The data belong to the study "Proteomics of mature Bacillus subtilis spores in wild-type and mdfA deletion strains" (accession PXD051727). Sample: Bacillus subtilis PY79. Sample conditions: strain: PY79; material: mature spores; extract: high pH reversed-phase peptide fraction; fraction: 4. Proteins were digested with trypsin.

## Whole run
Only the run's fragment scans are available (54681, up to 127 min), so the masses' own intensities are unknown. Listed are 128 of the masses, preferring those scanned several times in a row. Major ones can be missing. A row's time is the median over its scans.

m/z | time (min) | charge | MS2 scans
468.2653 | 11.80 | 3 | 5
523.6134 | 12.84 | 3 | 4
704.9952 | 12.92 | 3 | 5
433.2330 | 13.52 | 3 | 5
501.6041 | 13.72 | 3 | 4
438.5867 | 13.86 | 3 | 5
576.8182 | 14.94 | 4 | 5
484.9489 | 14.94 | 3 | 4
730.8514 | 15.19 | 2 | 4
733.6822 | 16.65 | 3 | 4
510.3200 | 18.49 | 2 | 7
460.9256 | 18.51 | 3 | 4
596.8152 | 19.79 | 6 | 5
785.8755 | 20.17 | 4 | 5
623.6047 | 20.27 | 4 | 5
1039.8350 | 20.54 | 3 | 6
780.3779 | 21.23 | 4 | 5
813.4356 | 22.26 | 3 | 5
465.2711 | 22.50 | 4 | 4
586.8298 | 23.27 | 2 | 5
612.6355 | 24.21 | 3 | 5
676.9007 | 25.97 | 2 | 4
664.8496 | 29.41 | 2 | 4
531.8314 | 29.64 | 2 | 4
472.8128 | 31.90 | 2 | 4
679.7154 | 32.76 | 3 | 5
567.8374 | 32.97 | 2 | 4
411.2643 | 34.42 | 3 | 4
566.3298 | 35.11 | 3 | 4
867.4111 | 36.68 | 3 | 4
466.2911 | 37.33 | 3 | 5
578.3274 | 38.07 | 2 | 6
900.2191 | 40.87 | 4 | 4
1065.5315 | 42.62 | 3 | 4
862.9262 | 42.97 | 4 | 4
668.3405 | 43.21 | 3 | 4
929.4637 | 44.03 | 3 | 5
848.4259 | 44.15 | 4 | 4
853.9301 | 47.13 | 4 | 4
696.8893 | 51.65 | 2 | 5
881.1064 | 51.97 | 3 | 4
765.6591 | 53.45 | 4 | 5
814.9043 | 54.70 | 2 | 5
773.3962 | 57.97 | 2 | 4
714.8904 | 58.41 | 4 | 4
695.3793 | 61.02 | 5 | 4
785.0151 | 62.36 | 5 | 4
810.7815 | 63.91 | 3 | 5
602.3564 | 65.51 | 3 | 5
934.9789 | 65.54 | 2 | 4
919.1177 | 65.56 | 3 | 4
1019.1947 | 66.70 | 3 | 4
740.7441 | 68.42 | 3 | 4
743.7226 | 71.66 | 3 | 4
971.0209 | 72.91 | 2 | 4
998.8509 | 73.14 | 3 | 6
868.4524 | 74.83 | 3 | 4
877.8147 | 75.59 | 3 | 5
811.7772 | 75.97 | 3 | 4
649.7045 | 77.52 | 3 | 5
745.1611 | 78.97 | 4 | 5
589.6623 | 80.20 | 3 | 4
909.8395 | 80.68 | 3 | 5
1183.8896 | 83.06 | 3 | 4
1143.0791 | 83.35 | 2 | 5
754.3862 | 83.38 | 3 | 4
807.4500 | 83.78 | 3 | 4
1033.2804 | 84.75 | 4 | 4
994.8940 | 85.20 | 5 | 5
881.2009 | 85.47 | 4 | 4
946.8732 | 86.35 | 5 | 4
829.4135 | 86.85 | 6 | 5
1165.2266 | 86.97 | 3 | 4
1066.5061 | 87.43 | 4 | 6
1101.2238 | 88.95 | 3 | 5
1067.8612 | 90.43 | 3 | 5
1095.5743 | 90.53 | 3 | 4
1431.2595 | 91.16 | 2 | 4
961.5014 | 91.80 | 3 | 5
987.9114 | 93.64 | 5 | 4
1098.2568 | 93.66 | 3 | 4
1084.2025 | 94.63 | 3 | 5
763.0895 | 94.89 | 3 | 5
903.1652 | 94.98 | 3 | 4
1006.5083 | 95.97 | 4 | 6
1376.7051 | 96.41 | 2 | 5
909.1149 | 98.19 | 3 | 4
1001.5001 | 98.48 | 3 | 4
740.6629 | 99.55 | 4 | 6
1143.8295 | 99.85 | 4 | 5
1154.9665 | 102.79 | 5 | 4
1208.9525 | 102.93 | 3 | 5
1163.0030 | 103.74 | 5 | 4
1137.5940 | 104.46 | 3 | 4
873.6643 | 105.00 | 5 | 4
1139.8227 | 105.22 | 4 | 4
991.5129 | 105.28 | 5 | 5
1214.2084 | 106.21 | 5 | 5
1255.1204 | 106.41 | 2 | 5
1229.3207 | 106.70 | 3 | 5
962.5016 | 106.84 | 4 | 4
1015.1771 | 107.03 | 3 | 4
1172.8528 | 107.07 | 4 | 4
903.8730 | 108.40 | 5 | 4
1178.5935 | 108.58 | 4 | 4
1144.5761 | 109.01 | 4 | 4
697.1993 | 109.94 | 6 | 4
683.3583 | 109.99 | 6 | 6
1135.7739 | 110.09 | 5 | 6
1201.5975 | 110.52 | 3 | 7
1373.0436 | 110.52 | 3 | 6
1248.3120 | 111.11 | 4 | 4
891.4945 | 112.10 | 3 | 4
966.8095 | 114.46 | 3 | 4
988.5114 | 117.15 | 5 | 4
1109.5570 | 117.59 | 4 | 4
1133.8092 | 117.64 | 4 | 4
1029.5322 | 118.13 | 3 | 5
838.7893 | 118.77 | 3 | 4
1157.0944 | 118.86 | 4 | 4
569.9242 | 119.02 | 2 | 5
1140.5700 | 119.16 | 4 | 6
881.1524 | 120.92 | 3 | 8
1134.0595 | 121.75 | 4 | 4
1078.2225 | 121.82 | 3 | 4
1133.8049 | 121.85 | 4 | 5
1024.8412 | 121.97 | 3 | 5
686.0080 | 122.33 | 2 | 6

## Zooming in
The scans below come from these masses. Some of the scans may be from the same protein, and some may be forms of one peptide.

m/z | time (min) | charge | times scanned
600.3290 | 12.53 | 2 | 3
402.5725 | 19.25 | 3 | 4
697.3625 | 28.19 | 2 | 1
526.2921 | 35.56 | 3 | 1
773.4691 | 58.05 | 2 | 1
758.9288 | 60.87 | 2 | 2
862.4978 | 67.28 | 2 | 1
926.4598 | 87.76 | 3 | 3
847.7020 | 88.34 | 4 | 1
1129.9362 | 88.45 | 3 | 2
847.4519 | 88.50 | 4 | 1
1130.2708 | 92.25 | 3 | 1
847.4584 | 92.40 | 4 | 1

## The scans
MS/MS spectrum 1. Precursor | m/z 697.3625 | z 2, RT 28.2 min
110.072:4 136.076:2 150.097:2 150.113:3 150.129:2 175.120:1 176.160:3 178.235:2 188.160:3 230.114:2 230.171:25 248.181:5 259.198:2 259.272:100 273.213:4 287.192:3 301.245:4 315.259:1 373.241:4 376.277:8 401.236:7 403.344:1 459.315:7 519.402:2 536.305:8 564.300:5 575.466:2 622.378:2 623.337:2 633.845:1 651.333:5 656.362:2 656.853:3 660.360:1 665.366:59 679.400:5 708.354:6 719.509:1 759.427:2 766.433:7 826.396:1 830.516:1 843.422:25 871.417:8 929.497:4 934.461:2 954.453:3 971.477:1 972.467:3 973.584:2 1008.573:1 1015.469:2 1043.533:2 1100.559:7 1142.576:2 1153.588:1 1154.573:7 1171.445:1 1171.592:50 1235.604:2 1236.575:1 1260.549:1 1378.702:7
Annotation: 376.277: y1 | 287.192: b1 | 401.236: b2 | 564.300: b3 | 651.333: b4 | 708.354: b5 | 871.417: b6 | 459.315: y2-CH4SO | 622.378: y3-CH4SO | 679.400: y4-CH4SO | 766.433: y5-CH4SO | 929.497: y6-CH4SO | 1043.533: y7-CH4SO | 954.453: b7-CH4SO | 259.198: a1 | 373.241: a2 | 536.305: a3 | 623.337: a4 | 843.422: a6 | 665.366: p-CH4SO++ | 136.076: imm(Y) | 230.171: whole tag
Leading candidate: (tmt)-GNYSGYM(ox)K(tmt)
Estimated probability: 0.90
Runners-up: none close
Protein: Ribosome protection protein VmlR (vmlR, P39115)

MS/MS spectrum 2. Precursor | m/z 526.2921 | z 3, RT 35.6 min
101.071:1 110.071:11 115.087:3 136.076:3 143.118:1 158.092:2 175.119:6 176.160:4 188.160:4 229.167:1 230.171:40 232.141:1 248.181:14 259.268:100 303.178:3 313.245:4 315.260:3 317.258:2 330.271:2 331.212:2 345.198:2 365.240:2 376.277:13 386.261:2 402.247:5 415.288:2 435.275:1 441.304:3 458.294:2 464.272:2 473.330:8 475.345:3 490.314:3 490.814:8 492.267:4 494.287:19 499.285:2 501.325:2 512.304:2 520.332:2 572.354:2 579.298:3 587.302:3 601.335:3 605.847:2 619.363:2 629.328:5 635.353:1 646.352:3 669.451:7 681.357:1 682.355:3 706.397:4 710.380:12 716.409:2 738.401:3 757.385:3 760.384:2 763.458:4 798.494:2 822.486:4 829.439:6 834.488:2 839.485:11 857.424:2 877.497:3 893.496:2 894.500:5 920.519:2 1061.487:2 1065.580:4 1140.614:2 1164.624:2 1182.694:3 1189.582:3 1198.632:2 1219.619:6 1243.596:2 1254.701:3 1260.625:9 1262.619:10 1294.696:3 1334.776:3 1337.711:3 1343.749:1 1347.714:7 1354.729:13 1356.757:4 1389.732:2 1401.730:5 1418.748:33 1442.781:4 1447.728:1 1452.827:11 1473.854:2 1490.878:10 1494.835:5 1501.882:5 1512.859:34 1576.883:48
Annotation: 376.277: y1 | 619.363: y4 | 706.397: y5 | 345.198: b1 | 492.267: b2 | 629.328: b3 | 757.385: b4 | 464.272: a2 | 601.335: a3 | 101.071: imm(Q) | 110.071: imm(H) | 230.171: whole tag
Leading candidate: (tmt)-DFHQLSGGEK(tmt) selected as M+1
Estimated probability: 0.80
Runners-up: none close
Protein: Ribosome protection protein VmlR (vmlR, P39115), if the peptide is right

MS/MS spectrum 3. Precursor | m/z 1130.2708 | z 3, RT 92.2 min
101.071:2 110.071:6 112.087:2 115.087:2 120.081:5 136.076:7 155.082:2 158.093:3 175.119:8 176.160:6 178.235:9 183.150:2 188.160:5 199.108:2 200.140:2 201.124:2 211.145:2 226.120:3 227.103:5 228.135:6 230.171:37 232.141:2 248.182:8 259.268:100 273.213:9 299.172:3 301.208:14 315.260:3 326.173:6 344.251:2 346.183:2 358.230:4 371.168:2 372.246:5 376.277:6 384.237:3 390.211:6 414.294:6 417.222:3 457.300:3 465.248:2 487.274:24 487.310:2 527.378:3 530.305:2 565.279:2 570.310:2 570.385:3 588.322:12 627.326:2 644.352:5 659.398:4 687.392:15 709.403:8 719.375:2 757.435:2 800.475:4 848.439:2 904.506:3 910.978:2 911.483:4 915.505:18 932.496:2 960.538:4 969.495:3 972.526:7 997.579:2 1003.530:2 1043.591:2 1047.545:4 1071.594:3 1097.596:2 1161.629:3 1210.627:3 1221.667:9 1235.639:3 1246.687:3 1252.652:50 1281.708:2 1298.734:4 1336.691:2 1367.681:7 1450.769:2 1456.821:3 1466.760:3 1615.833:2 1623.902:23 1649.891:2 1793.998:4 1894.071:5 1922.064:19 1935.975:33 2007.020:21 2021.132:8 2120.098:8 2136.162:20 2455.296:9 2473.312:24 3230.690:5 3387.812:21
Annotation: 175.119: y1 | 232.141: y2 | 346.183: y4 | 417.222: y5 | 530.305: y6 | 644.352: y7 | 757.435: y8 | 904.506: y9 | 1252.652: y12 | 1450.769: y28++ | 301.208: b1 | 372.246: b2 | 487.274: b3 | 588.322: b4 | 687.392: b5 | 800.475: b6 | 915.505: b7 | 972.526: b8 | 1071.594: b9 | 1298.734: b11 | 1623.902: b14 | 1793.998: b16 | 1922.064: b17 | 2021.132: b18 | 158.093: y1-NH3 | 627.326: y7-NH3 | 2455.296: y24-NH3 | 570.310: b4-H2O | 1281.708: b11-NH3 | 273.213: a1 | 344.251: a2 | 659.398: a5 | 1894.071: a17 | 228.135: internal GVA | 299.172: internal IGQ | 326.173: internal PID | 384.237: internal GVAR | 101.071: imm(Q) | 112.087: imm(R-NH3) | 120.081: imm(F) | 136.076: imm(Y) | 230.171: whole tag
Leading candidate: (tmt)-AADTVIN(deam)GVARPIDIGQVNGQYFINIAGGGR selected as M+2
Estimated probability: 0.90
Runners-up: none close
Protein: Diacylglycerol kinase (dagK, O31502)

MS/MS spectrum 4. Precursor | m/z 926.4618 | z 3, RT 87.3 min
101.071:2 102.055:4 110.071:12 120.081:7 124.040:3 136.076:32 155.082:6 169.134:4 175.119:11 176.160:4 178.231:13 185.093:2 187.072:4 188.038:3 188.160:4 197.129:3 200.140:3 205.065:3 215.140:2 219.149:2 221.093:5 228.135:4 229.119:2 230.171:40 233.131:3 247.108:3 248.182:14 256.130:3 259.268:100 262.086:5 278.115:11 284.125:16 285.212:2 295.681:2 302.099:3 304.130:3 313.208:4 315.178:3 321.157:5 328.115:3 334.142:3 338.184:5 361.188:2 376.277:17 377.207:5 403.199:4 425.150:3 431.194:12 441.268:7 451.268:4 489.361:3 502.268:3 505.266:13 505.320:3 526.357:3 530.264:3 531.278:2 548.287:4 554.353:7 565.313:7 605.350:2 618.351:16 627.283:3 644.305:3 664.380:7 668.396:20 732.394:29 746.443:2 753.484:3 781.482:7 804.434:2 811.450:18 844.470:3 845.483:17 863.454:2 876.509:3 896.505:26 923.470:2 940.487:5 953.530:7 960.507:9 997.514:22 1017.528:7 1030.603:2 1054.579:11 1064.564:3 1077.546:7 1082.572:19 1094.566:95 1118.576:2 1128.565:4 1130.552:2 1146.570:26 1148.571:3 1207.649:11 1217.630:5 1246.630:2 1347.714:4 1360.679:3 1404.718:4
Annotation: 175.119: y1 | 338.184: y2 | 451.268: y3 | 565.313: y4 | 664.380: y5 | 811.450: y6 | 940.487: y7 | 997.514: y8 | 1094.566: y9 | 1207.649: y10 | 377.207: b1 | 505.266: b2 | 618.351: b3 | 732.394: b4 | 845.483: b5 | 960.507: b6 | 1017.528: b7 | 1146.570: b8 | 321.157: y2-NH3 | 548.287: y4-NH3 | 923.470: y7-NH3 | 1077.546: y9-NH3 | 1347.714: y12-CH4SO | 441.268: b2-CH4SO | 554.353: b3-CH4SO | 668.396: b4-CH4SO | 781.482: b5-CH4SO | 896.505: b6-CH4SO | 953.530: b7-CH4SO | 1082.572: b8-CH4SO | 1128.565: b8-H2O | 1118.576: a8 | 155.082: internal PG | 187.072: internal GE | 200.140: internal LN-CO | 205.065: internal GM(ox) | 221.093: internal YG | 228.135: internal LN | 229.119: internal LD | 262.086: internal GGM(ox) | 278.115: internal YGG | 284.125: internal PGE | 302.099: internal DGE | 334.142: internal GEF | 361.188: internal FVN | 425.150: internal YGGM(ox) | 431.194: internal PGEF | 530.264: internal PGEFV | 644.305: internal PGEFVN | 101.071: imm(Q) | 102.055: imm(E) | 120.081: imm(F) | 136.076: imm(Y) | 230.171: whole tag
Leading candidate: (tmt)-M(ox)QLNLDGEYGGM(ox)LPGEFVNLYR
Estimated probability: 0.90
Runners-up: none close
Protein: Diacylglycerol kinase (dagK, O31502)

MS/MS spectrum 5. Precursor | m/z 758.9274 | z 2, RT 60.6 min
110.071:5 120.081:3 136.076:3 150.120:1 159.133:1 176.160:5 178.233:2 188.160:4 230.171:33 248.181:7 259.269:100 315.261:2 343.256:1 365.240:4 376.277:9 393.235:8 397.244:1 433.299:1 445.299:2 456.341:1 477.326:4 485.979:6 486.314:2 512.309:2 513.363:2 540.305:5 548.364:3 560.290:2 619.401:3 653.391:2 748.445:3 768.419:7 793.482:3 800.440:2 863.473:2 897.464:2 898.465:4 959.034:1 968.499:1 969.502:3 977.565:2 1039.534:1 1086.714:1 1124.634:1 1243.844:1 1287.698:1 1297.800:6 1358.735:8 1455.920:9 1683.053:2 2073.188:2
Annotation: 376.277: y1 | 477.326: y2 | 548.364: y3 | 619.401: y4 | 748.445: y5 | 863.473: y6 | 393.235: b1 | 540.305: b2 | 653.391: b3 | 768.419: b4 | 897.464: b5 | 968.499: b6 | 1039.534: b7 | 365.240: a1 | 512.309: a2 | 120.081: imm(F) | 136.076: imm(Y) | 230.171: whole tag | 898.465: b5 M+1 | 969.502: b6 M+1
Leading candidate: (tmt)-YFLDEAATK(tmt) selected as M+1
Estimated probability: 0.99
Runners-up: none close
Protein: Ribosome protection protein VmlR (vmlR, P39115)

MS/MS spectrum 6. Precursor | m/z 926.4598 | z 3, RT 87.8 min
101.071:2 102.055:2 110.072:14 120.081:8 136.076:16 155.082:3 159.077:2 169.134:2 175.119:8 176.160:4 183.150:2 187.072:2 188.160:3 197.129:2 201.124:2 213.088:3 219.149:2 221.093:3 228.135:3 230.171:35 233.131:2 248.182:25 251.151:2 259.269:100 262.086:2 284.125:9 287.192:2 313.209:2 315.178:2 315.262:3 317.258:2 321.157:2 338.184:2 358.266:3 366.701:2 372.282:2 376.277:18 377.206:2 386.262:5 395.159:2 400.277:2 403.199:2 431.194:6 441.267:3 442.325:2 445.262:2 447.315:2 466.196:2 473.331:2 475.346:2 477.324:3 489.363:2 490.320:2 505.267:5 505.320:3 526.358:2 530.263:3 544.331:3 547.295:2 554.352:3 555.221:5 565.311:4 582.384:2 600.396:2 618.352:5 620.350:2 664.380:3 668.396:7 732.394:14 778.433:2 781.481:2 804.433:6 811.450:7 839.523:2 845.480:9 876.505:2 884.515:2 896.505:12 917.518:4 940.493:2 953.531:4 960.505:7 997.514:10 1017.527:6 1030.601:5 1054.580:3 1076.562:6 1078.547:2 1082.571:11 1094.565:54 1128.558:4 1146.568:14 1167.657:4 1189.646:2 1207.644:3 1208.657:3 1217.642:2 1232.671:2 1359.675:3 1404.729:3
The same precursor as scan 4 and at about the same time. The peaks in common include that scan's y2, y4, y5, y6, y7, y8, y9 and y10.
Annotation: 175.119: y1 | 338.184: y2 | 565.311: y4 | 664.380: y5 | 811.450: y6 | 940.493: y7 | 997.514: y8 | 1094.565: y9 | 1207.644: y10 | 377.206: b1 | 505.267: b2 | 618.352: b3 | 732.394: b4 | 845.480: b5 | 960.505: b6 | 1017.527: b7 | 1146.568: b8 | 321.157: y2-NH3 | 1076.562: y9-H2O | 1189.646: y10-H2O | 1404.729: y13-CH4SO | 441.267: b2-CH4SO | 554.352: b3-CH4SO | 668.396: b4-CH4SO | 781.481: b5-CH4SO | 896.505: b6-CH4SO | 953.531: b7-CH4SO | 1082.571: b8-CH4SO | 1128.558: b8-H2O | 1359.675: b11-CH4SO | 262.086: internal GGM(ox) | 284.125: internal PGE | 431.194: internal PGEF | 530.263: internal PGEFV | 101.071: imm(Q) | 102.055: imm(E) | 120.081: imm(F) | 136.076: imm(Y) | 230.171: whole tag | 1208.657: y10 M+1
Leading candidate: (tmt)-M(ox)QLNLDGEYGGM(ox)LPGEFVNLYR
Estimated probability: 0.90
Runners-up: none close
Protein: Diacylglycerol kinase (dagK, O31502)

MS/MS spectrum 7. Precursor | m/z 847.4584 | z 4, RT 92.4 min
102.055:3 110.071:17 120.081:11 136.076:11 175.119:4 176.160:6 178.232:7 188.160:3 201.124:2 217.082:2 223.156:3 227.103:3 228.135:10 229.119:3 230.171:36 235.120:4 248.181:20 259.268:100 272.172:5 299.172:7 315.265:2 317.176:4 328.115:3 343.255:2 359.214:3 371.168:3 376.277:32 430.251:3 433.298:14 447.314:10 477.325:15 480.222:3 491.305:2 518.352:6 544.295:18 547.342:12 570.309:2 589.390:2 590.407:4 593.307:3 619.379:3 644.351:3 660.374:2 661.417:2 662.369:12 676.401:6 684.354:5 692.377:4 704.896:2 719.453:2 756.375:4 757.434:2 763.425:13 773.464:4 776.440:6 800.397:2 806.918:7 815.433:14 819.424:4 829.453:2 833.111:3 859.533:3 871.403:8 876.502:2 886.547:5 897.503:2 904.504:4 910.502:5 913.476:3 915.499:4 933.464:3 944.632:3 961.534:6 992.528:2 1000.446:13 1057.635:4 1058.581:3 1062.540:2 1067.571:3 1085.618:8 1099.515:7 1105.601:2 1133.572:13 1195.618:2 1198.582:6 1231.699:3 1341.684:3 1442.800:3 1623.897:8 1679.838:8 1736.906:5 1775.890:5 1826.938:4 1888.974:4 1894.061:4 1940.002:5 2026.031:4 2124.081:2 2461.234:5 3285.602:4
Annotation: 175.119: y1 | 644.351: y7 | 757.434: y8 | 904.504: y9 | 1067.571: y10 | 1195.618: y11 | 915.499: b7 | 1623.897: b14 | 897.503: b16++ | 961.534: b17++ | 570.309: b4-H2O | 120.081: imm(F) | 136.076: imm(Y) | 230.171: whole tag
Leading candidate: (tmt)-AADTVIN(deam)GVARPIDIGQVNGQYFINIAGGGR
Estimated probability: 0.85
Runners-up: none close
Protein: Diacylglycerol kinase (dagK, O31502)

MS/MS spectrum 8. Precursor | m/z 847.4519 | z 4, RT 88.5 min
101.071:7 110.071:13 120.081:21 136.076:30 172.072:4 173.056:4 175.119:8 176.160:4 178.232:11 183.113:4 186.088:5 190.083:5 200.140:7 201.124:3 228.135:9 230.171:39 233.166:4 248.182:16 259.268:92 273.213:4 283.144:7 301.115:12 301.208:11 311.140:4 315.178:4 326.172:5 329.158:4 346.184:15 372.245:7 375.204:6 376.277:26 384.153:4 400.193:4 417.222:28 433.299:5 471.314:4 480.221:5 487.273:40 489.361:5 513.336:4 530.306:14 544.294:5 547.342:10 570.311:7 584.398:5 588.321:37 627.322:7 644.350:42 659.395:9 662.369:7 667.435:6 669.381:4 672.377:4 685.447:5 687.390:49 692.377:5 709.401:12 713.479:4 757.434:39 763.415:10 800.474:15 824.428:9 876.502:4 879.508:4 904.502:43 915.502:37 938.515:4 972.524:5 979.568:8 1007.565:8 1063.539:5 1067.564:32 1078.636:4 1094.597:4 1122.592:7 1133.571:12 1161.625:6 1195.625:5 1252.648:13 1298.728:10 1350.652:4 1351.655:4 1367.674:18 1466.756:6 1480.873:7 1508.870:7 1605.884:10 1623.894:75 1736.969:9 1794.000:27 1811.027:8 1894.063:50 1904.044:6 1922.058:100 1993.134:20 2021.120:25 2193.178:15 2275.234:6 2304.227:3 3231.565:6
Same precursor as scan 7, but 4 min earlier. Shared peaks include scan 7's b7, b14, y1, y7, y8, y9, y10 and y11.
Annotation: 175.119: y1 | 346.184: y4 | 417.222: y5 | 530.306: y6 | 644.350: y7 | 757.434: y8 | 904.502: y9 | 1067.564: y10 | 1195.625: y11 | 1252.648: y12 | 301.208: b1 | 372.245: b2 | 487.273: b3 | 588.321: b4 | 687.390: b5 | 800.474: b6 | 915.502: b7 | 972.524: b8 | 1298.728: b11 | 1508.870: b13 | 1623.894: b14 | 1736.969: b15 | 1794.000: b16 | 1922.058: b17 | 2021.120: b18 | 329.158: y4-NH3 | 400.193: y5-NH3 | 627.322: y7-NH3 | 570.311: b4-H2O | 669.381: b5-H2O | 1605.884: b14-H2O | 1904.044: b17-H2O | 273.213: a1 | 659.395: a5 | 1480.873: a13 | 1894.063: a17 | 1993.134: a18 | 172.072: internal NG | 173.056: internal N(deam)G | 183.113: internal TV-H2O | 186.088: internal GQ | 200.140: internal QV-CO | 201.124: internal TV | 228.135: internal QV | 283.144: internal YF-CO | 311.140: internal YF | 326.172: internal PID | 375.204: internal FIN | 101.071: imm(Q) | 120.081: imm(F) | 136.076: imm(Y) | 230.171: whole tag
Leading candidate: (tmt)-AADTVIN(deam)GVARPIDIGQVNGQYFINIAGGGR
Estimated probability: 0.99
Runners-up: none close
Protein: Diacylglycerol kinase (dagK, O31502)

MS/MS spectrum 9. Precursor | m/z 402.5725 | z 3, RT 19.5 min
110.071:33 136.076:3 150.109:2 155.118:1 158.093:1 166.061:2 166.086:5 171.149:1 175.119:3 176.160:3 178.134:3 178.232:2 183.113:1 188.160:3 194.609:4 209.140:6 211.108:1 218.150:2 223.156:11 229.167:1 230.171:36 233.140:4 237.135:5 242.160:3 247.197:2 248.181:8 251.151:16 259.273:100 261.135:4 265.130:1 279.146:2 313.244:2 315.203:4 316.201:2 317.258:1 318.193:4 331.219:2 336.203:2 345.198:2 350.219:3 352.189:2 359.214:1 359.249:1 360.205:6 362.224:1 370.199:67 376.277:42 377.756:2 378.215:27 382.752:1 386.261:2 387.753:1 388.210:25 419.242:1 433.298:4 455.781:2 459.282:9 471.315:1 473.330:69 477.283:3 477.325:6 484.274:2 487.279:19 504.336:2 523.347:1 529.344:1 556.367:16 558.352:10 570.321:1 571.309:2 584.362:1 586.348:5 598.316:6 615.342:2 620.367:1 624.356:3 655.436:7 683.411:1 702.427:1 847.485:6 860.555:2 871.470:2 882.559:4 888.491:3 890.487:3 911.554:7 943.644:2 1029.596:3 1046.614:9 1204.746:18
Annotation: 376.277: y1 | 473.330: y2 | 620.367: y3 | 251.151: b2 | 388.210: b3 | 194.609: b3++ | 487.279: b4 | 586.348: b5 | 359.249: y1-NH3 | 556.367: y3-CH4SO | 655.436: y4-CH4SO | 233.140: b2-H2O | 370.199: b3-H2O | 223.156: a2 | 459.282: a4 | 558.352: a5 | 209.140: internal HV-CO | 237.135: internal HV | 336.203: internal HVV | 350.219: internal IHV | 110.071: imm(H) | 230.171: whole tag
Leading candidate: HIHVVM(ox)PK(tmt)
Estimated probability: 0.99
Runners-up: none close
Protein: Diacylglycerol kinase (dagK, O31502)

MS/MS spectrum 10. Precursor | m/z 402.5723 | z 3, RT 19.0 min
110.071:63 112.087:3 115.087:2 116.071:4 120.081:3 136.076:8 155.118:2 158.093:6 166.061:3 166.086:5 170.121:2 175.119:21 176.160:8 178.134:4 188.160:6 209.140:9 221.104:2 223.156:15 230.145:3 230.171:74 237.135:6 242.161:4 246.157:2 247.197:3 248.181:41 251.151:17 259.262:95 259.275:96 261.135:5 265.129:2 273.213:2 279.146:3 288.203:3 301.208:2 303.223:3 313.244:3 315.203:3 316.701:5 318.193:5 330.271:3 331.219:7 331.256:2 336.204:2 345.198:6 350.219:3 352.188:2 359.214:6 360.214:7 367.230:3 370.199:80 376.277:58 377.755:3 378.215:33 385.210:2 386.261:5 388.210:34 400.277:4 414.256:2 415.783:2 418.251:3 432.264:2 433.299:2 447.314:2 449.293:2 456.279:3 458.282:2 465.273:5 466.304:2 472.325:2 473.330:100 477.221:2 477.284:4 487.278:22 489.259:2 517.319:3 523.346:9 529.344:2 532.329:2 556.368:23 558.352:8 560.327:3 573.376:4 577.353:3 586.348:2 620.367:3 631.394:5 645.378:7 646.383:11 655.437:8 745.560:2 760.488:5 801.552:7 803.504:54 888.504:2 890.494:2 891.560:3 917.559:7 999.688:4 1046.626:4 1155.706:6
Same precursor as scan 9. The peaks in common include that scan's b2, b3, b4, b5, y1, y2 and y3.
Annotation: 376.277: y1 | 473.330: y2 | 620.367: y3 | 251.151: b2 | 388.210: b3 | 487.278: b4 | 586.348: b5 | 556.368: y3-CH4SO | 655.437: y4-CH4SO | 891.560: y6-CH4SO | 370.199: b3-H2O | 223.156: a2 | 558.352: a5 | 336.204: internal HVV | 350.219: internal IHV | 110.071: imm(H) | 230.171: whole tag
Leading candidate: HIHVVM(ox)PK(tmt)
Estimated probability: 0.99
Runners-up: none close
Protein: Diacylglycerol kinase (dagK, O31502)

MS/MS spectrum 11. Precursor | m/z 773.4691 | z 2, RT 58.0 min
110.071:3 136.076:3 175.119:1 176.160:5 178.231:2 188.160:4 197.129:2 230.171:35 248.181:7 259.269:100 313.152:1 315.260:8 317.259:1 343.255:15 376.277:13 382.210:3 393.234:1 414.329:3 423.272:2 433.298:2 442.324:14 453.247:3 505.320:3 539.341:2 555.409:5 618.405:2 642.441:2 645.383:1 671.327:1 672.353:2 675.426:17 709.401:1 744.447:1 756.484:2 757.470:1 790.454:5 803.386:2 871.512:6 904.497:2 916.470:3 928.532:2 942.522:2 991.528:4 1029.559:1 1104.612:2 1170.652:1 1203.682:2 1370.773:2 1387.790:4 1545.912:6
Annotation: 376.277: y1 | 505.320: y2 | 618.405: y3 | 675.426: y4 | 904.497: y6 | 991.528: y7 | 1104.612: y8 | 1203.682: y9 | 343.255: b1 | 442.324: b2 | 555.409: b3 | 642.441: b4 | 757.470: b5 | 871.512: b6 | 928.532: b7 | 1170.652: b9 | 315.260: a1 | 414.329: a2 | 230.171: whole tag
Leading candidate: (tmt)-LVISDNGIEK(tmt)
Estimated probability: 0.99
Runners-up: none close
Protein: Ribosome protection protein VmlR (vmlR, P39115) (or a close relative)

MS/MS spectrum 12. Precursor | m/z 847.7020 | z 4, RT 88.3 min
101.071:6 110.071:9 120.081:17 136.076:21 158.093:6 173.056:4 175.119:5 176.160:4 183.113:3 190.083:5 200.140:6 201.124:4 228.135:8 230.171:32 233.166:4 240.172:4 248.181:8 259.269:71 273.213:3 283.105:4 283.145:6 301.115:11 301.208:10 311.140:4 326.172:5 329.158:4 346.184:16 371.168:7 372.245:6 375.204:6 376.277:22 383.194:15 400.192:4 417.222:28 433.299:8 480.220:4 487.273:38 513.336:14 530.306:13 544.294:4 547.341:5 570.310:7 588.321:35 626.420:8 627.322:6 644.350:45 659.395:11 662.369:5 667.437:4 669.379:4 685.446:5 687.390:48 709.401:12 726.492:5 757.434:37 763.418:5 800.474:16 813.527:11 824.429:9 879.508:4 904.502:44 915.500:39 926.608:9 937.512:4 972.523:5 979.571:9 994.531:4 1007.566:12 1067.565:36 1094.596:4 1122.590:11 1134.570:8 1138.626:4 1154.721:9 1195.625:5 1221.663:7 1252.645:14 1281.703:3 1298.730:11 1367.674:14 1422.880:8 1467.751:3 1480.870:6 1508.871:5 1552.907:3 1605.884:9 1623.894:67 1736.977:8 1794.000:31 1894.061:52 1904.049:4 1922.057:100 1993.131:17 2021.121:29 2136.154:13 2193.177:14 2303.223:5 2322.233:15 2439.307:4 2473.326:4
Relative to scan 7, this peptide measures about 0.97 Da heavier. The peaks in common include that scan's b7, b14, y1, y7, y8, y9, y10 and y11.
Annotation: 175.119: y1 | 346.184: y4 | 417.222: y5 | 530.306: y6 | 644.350: y7 | 757.434: y8 | 904.502: y9 | 1067.565: y10 | 1195.625: y11 | 1252.645: y12 | 1367.674: y13 | 301.208: b1 | 372.245: b2 | 487.273: b3 | 588.321: b4 | 687.390: b5 | 800.474: b6 | 915.500: b7 | 972.523: b8 | 1298.730: b11 | 1508.871: b13 | 1623.894: b14 | 1736.977: b15 | 1794.000: b16 | 1922.057: b17 | 2021.121: b18 | 2136.154: b19 | 2193.177: b20 | 158.093: y1-NH3 | 329.158: y4-NH3 | 400.192: y5-NH3 | 627.322: y7-NH3 | 570.310: b4-H2O | 669.379: b5-H2O | 1281.703: b11-NH3 | 1605.884: b14-H2O | 1904.049: b17-H2O | 2303.223: b21-H2O | 273.213: a1 | 659.395: a5 | 1480.870: a13 | 1894.061: a17 | 1993.131: a18 | 173.056: internal N(deam)G | 183.113: internal TV-H2O | 200.140: internal QV-CO | 201.124: internal TV | 228.135: internal QV | 283.145: internal YF-CO | 301.115: internal N(deam)GQ | 311.140: internal YF | 326.172: internal PID | 375.204: internal FIN | 101.071: imm(Q) | 120.081: imm(F) | 136.076: imm(Y) | 230.171: whole tag
Leading candidate: (tmt)-AADTVIN(deam)GVARPIDIGQVN(deam)GQYFINIAGGGR
Estimated probability: 0.99
Runners-up: none close
Protein: Diacylglycerol kinase (dagK, O31502)

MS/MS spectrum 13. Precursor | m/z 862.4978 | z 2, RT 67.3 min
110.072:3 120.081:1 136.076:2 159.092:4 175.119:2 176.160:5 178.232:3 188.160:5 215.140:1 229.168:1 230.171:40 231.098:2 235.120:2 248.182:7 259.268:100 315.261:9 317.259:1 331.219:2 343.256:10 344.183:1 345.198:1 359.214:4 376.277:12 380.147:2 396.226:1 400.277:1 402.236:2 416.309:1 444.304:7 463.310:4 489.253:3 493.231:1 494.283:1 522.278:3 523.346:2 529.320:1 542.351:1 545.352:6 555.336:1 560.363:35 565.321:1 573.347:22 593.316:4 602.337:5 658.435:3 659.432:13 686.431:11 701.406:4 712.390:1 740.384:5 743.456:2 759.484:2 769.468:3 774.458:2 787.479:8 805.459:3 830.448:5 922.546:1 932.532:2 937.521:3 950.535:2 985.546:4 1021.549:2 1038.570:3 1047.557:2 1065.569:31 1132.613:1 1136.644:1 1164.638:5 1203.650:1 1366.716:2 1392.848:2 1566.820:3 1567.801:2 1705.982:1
Annotation: 376.277: y1 | 463.310: y2 | 560.363: y3 | 659.432: y4 | 774.458: y5 | 937.521: y6 | 1038.570: y7 | 343.256: b1 | 444.304: b2 | 573.347: b3 | 686.431: b4 | 787.479: b5 | 950.535: b6 | 1065.569: b7 | 1164.638: b8 | 542.351: y3-H2O | 1021.549: y7-NH3 | 555.336: b3-H2O | 769.468: b5-H2O | 932.532: b6-H2O | 1047.557: b7-H2O | 315.261: a1 | 416.309: a2 | 545.352: a3 | 658.435: a4 | 759.484: a5 | 922.546: a6 | 1136.644: a8 | 215.140: internal LT | 231.098: internal TE | 344.183: internal TEL | 380.147: internal TYD | 493.231: internal LTYD | 136.076: imm(Y) | 230.171: whole tag
Leading candidate: (tmt)-LTELTYDVPSK(tmt)
Estimated probability: 0.99
Runners-up: none close
Protein: Diacylglycerol kinase (dagK, O31502)
Further peaks fit a co-eluting peptide: (tmt)-EYAFPIANINTSR/2 at m/z 862.96, with 175.119: y1 | 522.278: b2 | 593.316: b3 | 740.384: b4 | 985.546: y9 | 1132.613: y10 | 1203.650: y11 | 1366.716: y12

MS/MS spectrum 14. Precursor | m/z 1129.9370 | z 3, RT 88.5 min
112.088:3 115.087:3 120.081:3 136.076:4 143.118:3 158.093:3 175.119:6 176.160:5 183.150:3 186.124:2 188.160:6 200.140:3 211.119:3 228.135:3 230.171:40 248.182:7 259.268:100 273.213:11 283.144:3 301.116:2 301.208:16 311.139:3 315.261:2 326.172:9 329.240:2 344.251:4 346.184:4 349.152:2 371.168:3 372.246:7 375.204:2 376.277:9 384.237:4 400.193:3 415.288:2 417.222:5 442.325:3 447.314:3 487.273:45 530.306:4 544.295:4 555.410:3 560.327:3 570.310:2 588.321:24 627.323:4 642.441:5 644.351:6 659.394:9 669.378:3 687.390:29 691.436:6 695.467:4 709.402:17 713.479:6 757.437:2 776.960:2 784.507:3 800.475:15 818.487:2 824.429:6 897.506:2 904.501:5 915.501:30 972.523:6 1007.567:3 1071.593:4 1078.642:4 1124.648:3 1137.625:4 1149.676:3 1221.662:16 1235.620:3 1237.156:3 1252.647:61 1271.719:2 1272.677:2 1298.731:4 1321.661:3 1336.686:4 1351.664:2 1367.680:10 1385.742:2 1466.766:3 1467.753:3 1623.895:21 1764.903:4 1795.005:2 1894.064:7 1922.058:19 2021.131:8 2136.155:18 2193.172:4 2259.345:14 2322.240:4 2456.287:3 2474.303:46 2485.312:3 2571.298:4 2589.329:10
The same neutral mass as scan 12, in a different charge state and at about the same time. Shared peaks include that scan's y4, y5, y6, y7, y8, y9, y12 and y13.
Annotation: 175.119: y1 | 346.184: y4 | 417.222: y5 | 530.306: y6 | 644.351: y7 | 757.437: y8 | 904.501: y9 | 1252.647: y12 | 1367.680: y13 | 1764.903: y17 | 1237.156: y24++ | 301.208: b1 | 372.246: b2 | 487.273: b3 | 588.321: b4 | 687.390: b5 | 800.475: b6 | 915.501: b7 | 972.523: b8 | 1071.593: b9 | 1298.731: b11 | 1623.895: b14 | 897.506: b16++ | 1922.058: b17 | 2021.131: b18 | 2136.155: b19 | 2193.172: b20 | 158.093: y1-NH3 | 400.193: y5-NH3 | 627.323: y7-NH3 | 1235.620: y12-NH3 | 2456.287: y24-NH3 | 2571.298: y25-NH3 | 570.310: b4-H2O | 669.378: b5-H2O | 273.213: a1 | 344.251: a2 | 560.327: a4 | 659.394: a5 | 1894.064: a17 | 200.140: internal QV-CO | 228.135: internal QV | 283.144: internal YF-CO | 301.116: internal N(deam)GQ | 311.139: internal YF | 326.172: internal PID | 349.152: internal GQY | 375.204: internal FIN | 384.237: internal GVAR | 112.088: imm(R-NH3) | 120.081: imm(F) | 136.076: imm(Y) | 230.171: whole tag
Leading candidate: (tmt)-AADTVIN(deam)GVARPIDIGQVN(deam)GQYFINIAGGGR
Estimated probability: 0.99
Runners-up: none close
Protein: Diacylglycerol kinase (dagK, O31502)

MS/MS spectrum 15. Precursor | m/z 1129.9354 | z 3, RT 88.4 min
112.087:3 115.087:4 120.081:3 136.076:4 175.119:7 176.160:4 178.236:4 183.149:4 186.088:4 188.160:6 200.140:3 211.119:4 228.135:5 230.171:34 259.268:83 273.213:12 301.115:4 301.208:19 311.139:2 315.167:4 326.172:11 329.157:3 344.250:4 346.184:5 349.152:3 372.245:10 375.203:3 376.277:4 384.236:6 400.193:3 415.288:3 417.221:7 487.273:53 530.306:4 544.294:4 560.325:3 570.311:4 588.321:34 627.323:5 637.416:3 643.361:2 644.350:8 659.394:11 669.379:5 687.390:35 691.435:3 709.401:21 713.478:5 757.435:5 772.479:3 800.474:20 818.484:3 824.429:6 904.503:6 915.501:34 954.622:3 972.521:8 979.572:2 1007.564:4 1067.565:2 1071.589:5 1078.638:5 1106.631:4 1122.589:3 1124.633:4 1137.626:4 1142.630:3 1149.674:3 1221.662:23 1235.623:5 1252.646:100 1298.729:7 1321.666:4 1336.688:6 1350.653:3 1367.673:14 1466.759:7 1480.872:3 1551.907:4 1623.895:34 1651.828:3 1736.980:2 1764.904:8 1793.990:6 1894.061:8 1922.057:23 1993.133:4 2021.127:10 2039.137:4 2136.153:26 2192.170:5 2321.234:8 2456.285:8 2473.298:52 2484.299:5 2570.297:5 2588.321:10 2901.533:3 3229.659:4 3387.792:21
Same precursor as scan 14 and at about the same time. Shared peaks include that scan's y5, y6, y7, y8, y9, y12, y13 and y17.
Annotation: 175.119: y1 | 346.184: y4 | 417.221: y5 | 530.306: y6 | 644.350: y7 | 757.435: y8 | 904.503: y9 | 1067.565: y10 | 1252.646: y12 | 1367.673: y13 | 1651.828: y16 | 1764.904: y17 | 2473.298: y24 | 2588.321: y25 | 2901.533: y28 | 301.208: b1 | 372.245: b2 | 487.273: b3 | 588.321: b4 | 687.390: b5 | 800.474: b6 | 915.501: b7 | 972.521: b8 | 1071.589: b9 | 1142.630: b10 | 1298.729: b11 | 1623.895: b14 | 1736.980: b15 | 1793.990: b16 | 1922.057: b17 | 2021.127: b18 | 2136.153: b19 | 2321.234: b21 | 2484.299: b22 | 329.157: y4-NH3 | 400.193: y5-NH3 | 627.323: y7-NH3 | 1235.623: y12-NH3 | 1350.653: y13-NH3 | 2456.285: y24-NH3 | 2570.297: y25-H2O | 570.311: b4-H2O | 669.379: b5-H2O | 273.213: a1 | 344.250: a2 | 560.325: a4 | 659.394: a5 | 772.479: a6 | 1894.061: a17 | 1993.133: a18 | 3387.792: p | 186.088: internal GQ | 200.140: internal QV-CO | 228.135: internal QV | 301.115: internal N(deam)GQ | 311.139: internal YF | 326.172: internal PID | 349.152: internal GQY | 375.203: internal FIN | 384.236: internal GVAR | 112.087: imm(R-NH3) | 120.081: imm(F) | 136.076: imm(Y) | 230.171: whole tag
Leading candidate: (tmt)-AADTVIN(deam)GVARPIDIGQVN(deam)GQYFINIAGGGR
Estimated probability: 0.99
Runners-up: none close
Protein: Diacylglycerol kinase (dagK, O31502)

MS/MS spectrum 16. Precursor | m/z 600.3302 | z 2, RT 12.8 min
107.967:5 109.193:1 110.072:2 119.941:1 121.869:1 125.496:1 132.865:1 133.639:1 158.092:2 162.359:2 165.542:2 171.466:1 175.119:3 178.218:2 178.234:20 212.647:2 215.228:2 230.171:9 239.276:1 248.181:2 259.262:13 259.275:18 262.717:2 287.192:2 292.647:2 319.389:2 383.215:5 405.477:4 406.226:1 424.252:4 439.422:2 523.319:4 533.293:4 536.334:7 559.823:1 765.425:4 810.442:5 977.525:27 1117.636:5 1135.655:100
Annotation: 175.119: y1 | 287.192: b1 | 424.252: b2 | 523.319: b3 | 765.425: b5 | 383.215: b5++ | 158.092: y1-NH3 | 110.072: imm(H) | 230.171: whole tag
Leading candidate: (tmt)-GHVQNLM(ox)R
Estimated probability: 0.75
Runners-up: none close
Protein: Ribosome protection protein VmlR (vmlR, P39115), if the peptide is right

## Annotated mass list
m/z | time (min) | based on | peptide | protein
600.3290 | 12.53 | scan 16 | (tmt)-GHVQNLM(ox)R (uncertain) | vmlR, if the peptide is right
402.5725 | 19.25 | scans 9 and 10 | HIHVVM(ox)PK(tmt) | dagK
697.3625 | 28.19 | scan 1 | (tmt)-GNYSGYM(ox)K(tmt) | vmlR
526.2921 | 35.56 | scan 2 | (tmt)-DFHQLSGGEK(tmt) selected as M+1 (uncertain) | vmlR, if the peptide is right
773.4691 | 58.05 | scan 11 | (tmt)-LVISDNGIEK(tmt) | vmlR (or a close relative)
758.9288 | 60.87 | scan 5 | (tmt)-YFLDEAATK(tmt) selected as M+1 | vmlR
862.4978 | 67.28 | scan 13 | (tmt)-LTELTYDVPSK(tmt) | dagK
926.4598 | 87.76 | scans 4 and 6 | (tmt)-M(ox)QLNLDGEYGGM(ox)LPGEFVNLYR | dagK
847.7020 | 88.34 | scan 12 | (tmt)-AADTVIN(deam)GVARPIDIGQVN(deam)GQYFINIAGGGR | dagK
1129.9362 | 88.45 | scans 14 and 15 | (tmt)-AADTVIN(deam)GVARPIDIGQVN(deam)GQYFINIAGGGR | dagK
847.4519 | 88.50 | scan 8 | (tmt)-AADTVIN(deam)GVARPIDIGQVNGQYFINIAGGGR | dagK
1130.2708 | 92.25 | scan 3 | (tmt)-AADTVIN(deam)GVARPIDIGQVNGQYFINIAGGGR selected as M+2 | dagK
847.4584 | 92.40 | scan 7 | (tmt)-AADTVIN(deam)GVARPIDIGQVNGQYFINIAGGGR | dagK

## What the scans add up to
- Scans 1, 5 and 11: 3 peptides of Ribosome protection protein VmlR (vmlR, P39115). These scans cover residues 161-169, 183-190 and 474-483 of its 547 residues. 1 of the peptides could also come from a close relative. Scans 2 and 16 may belong here too.
- Scans 3, 4, 6, 7, 8, 9, 10, 12, 13, 14 and 15: 4 peptides of Diacylglycerol kinase (dagK, O31502). These scans cover residues 111-152 and 266-295 of its 303 residues.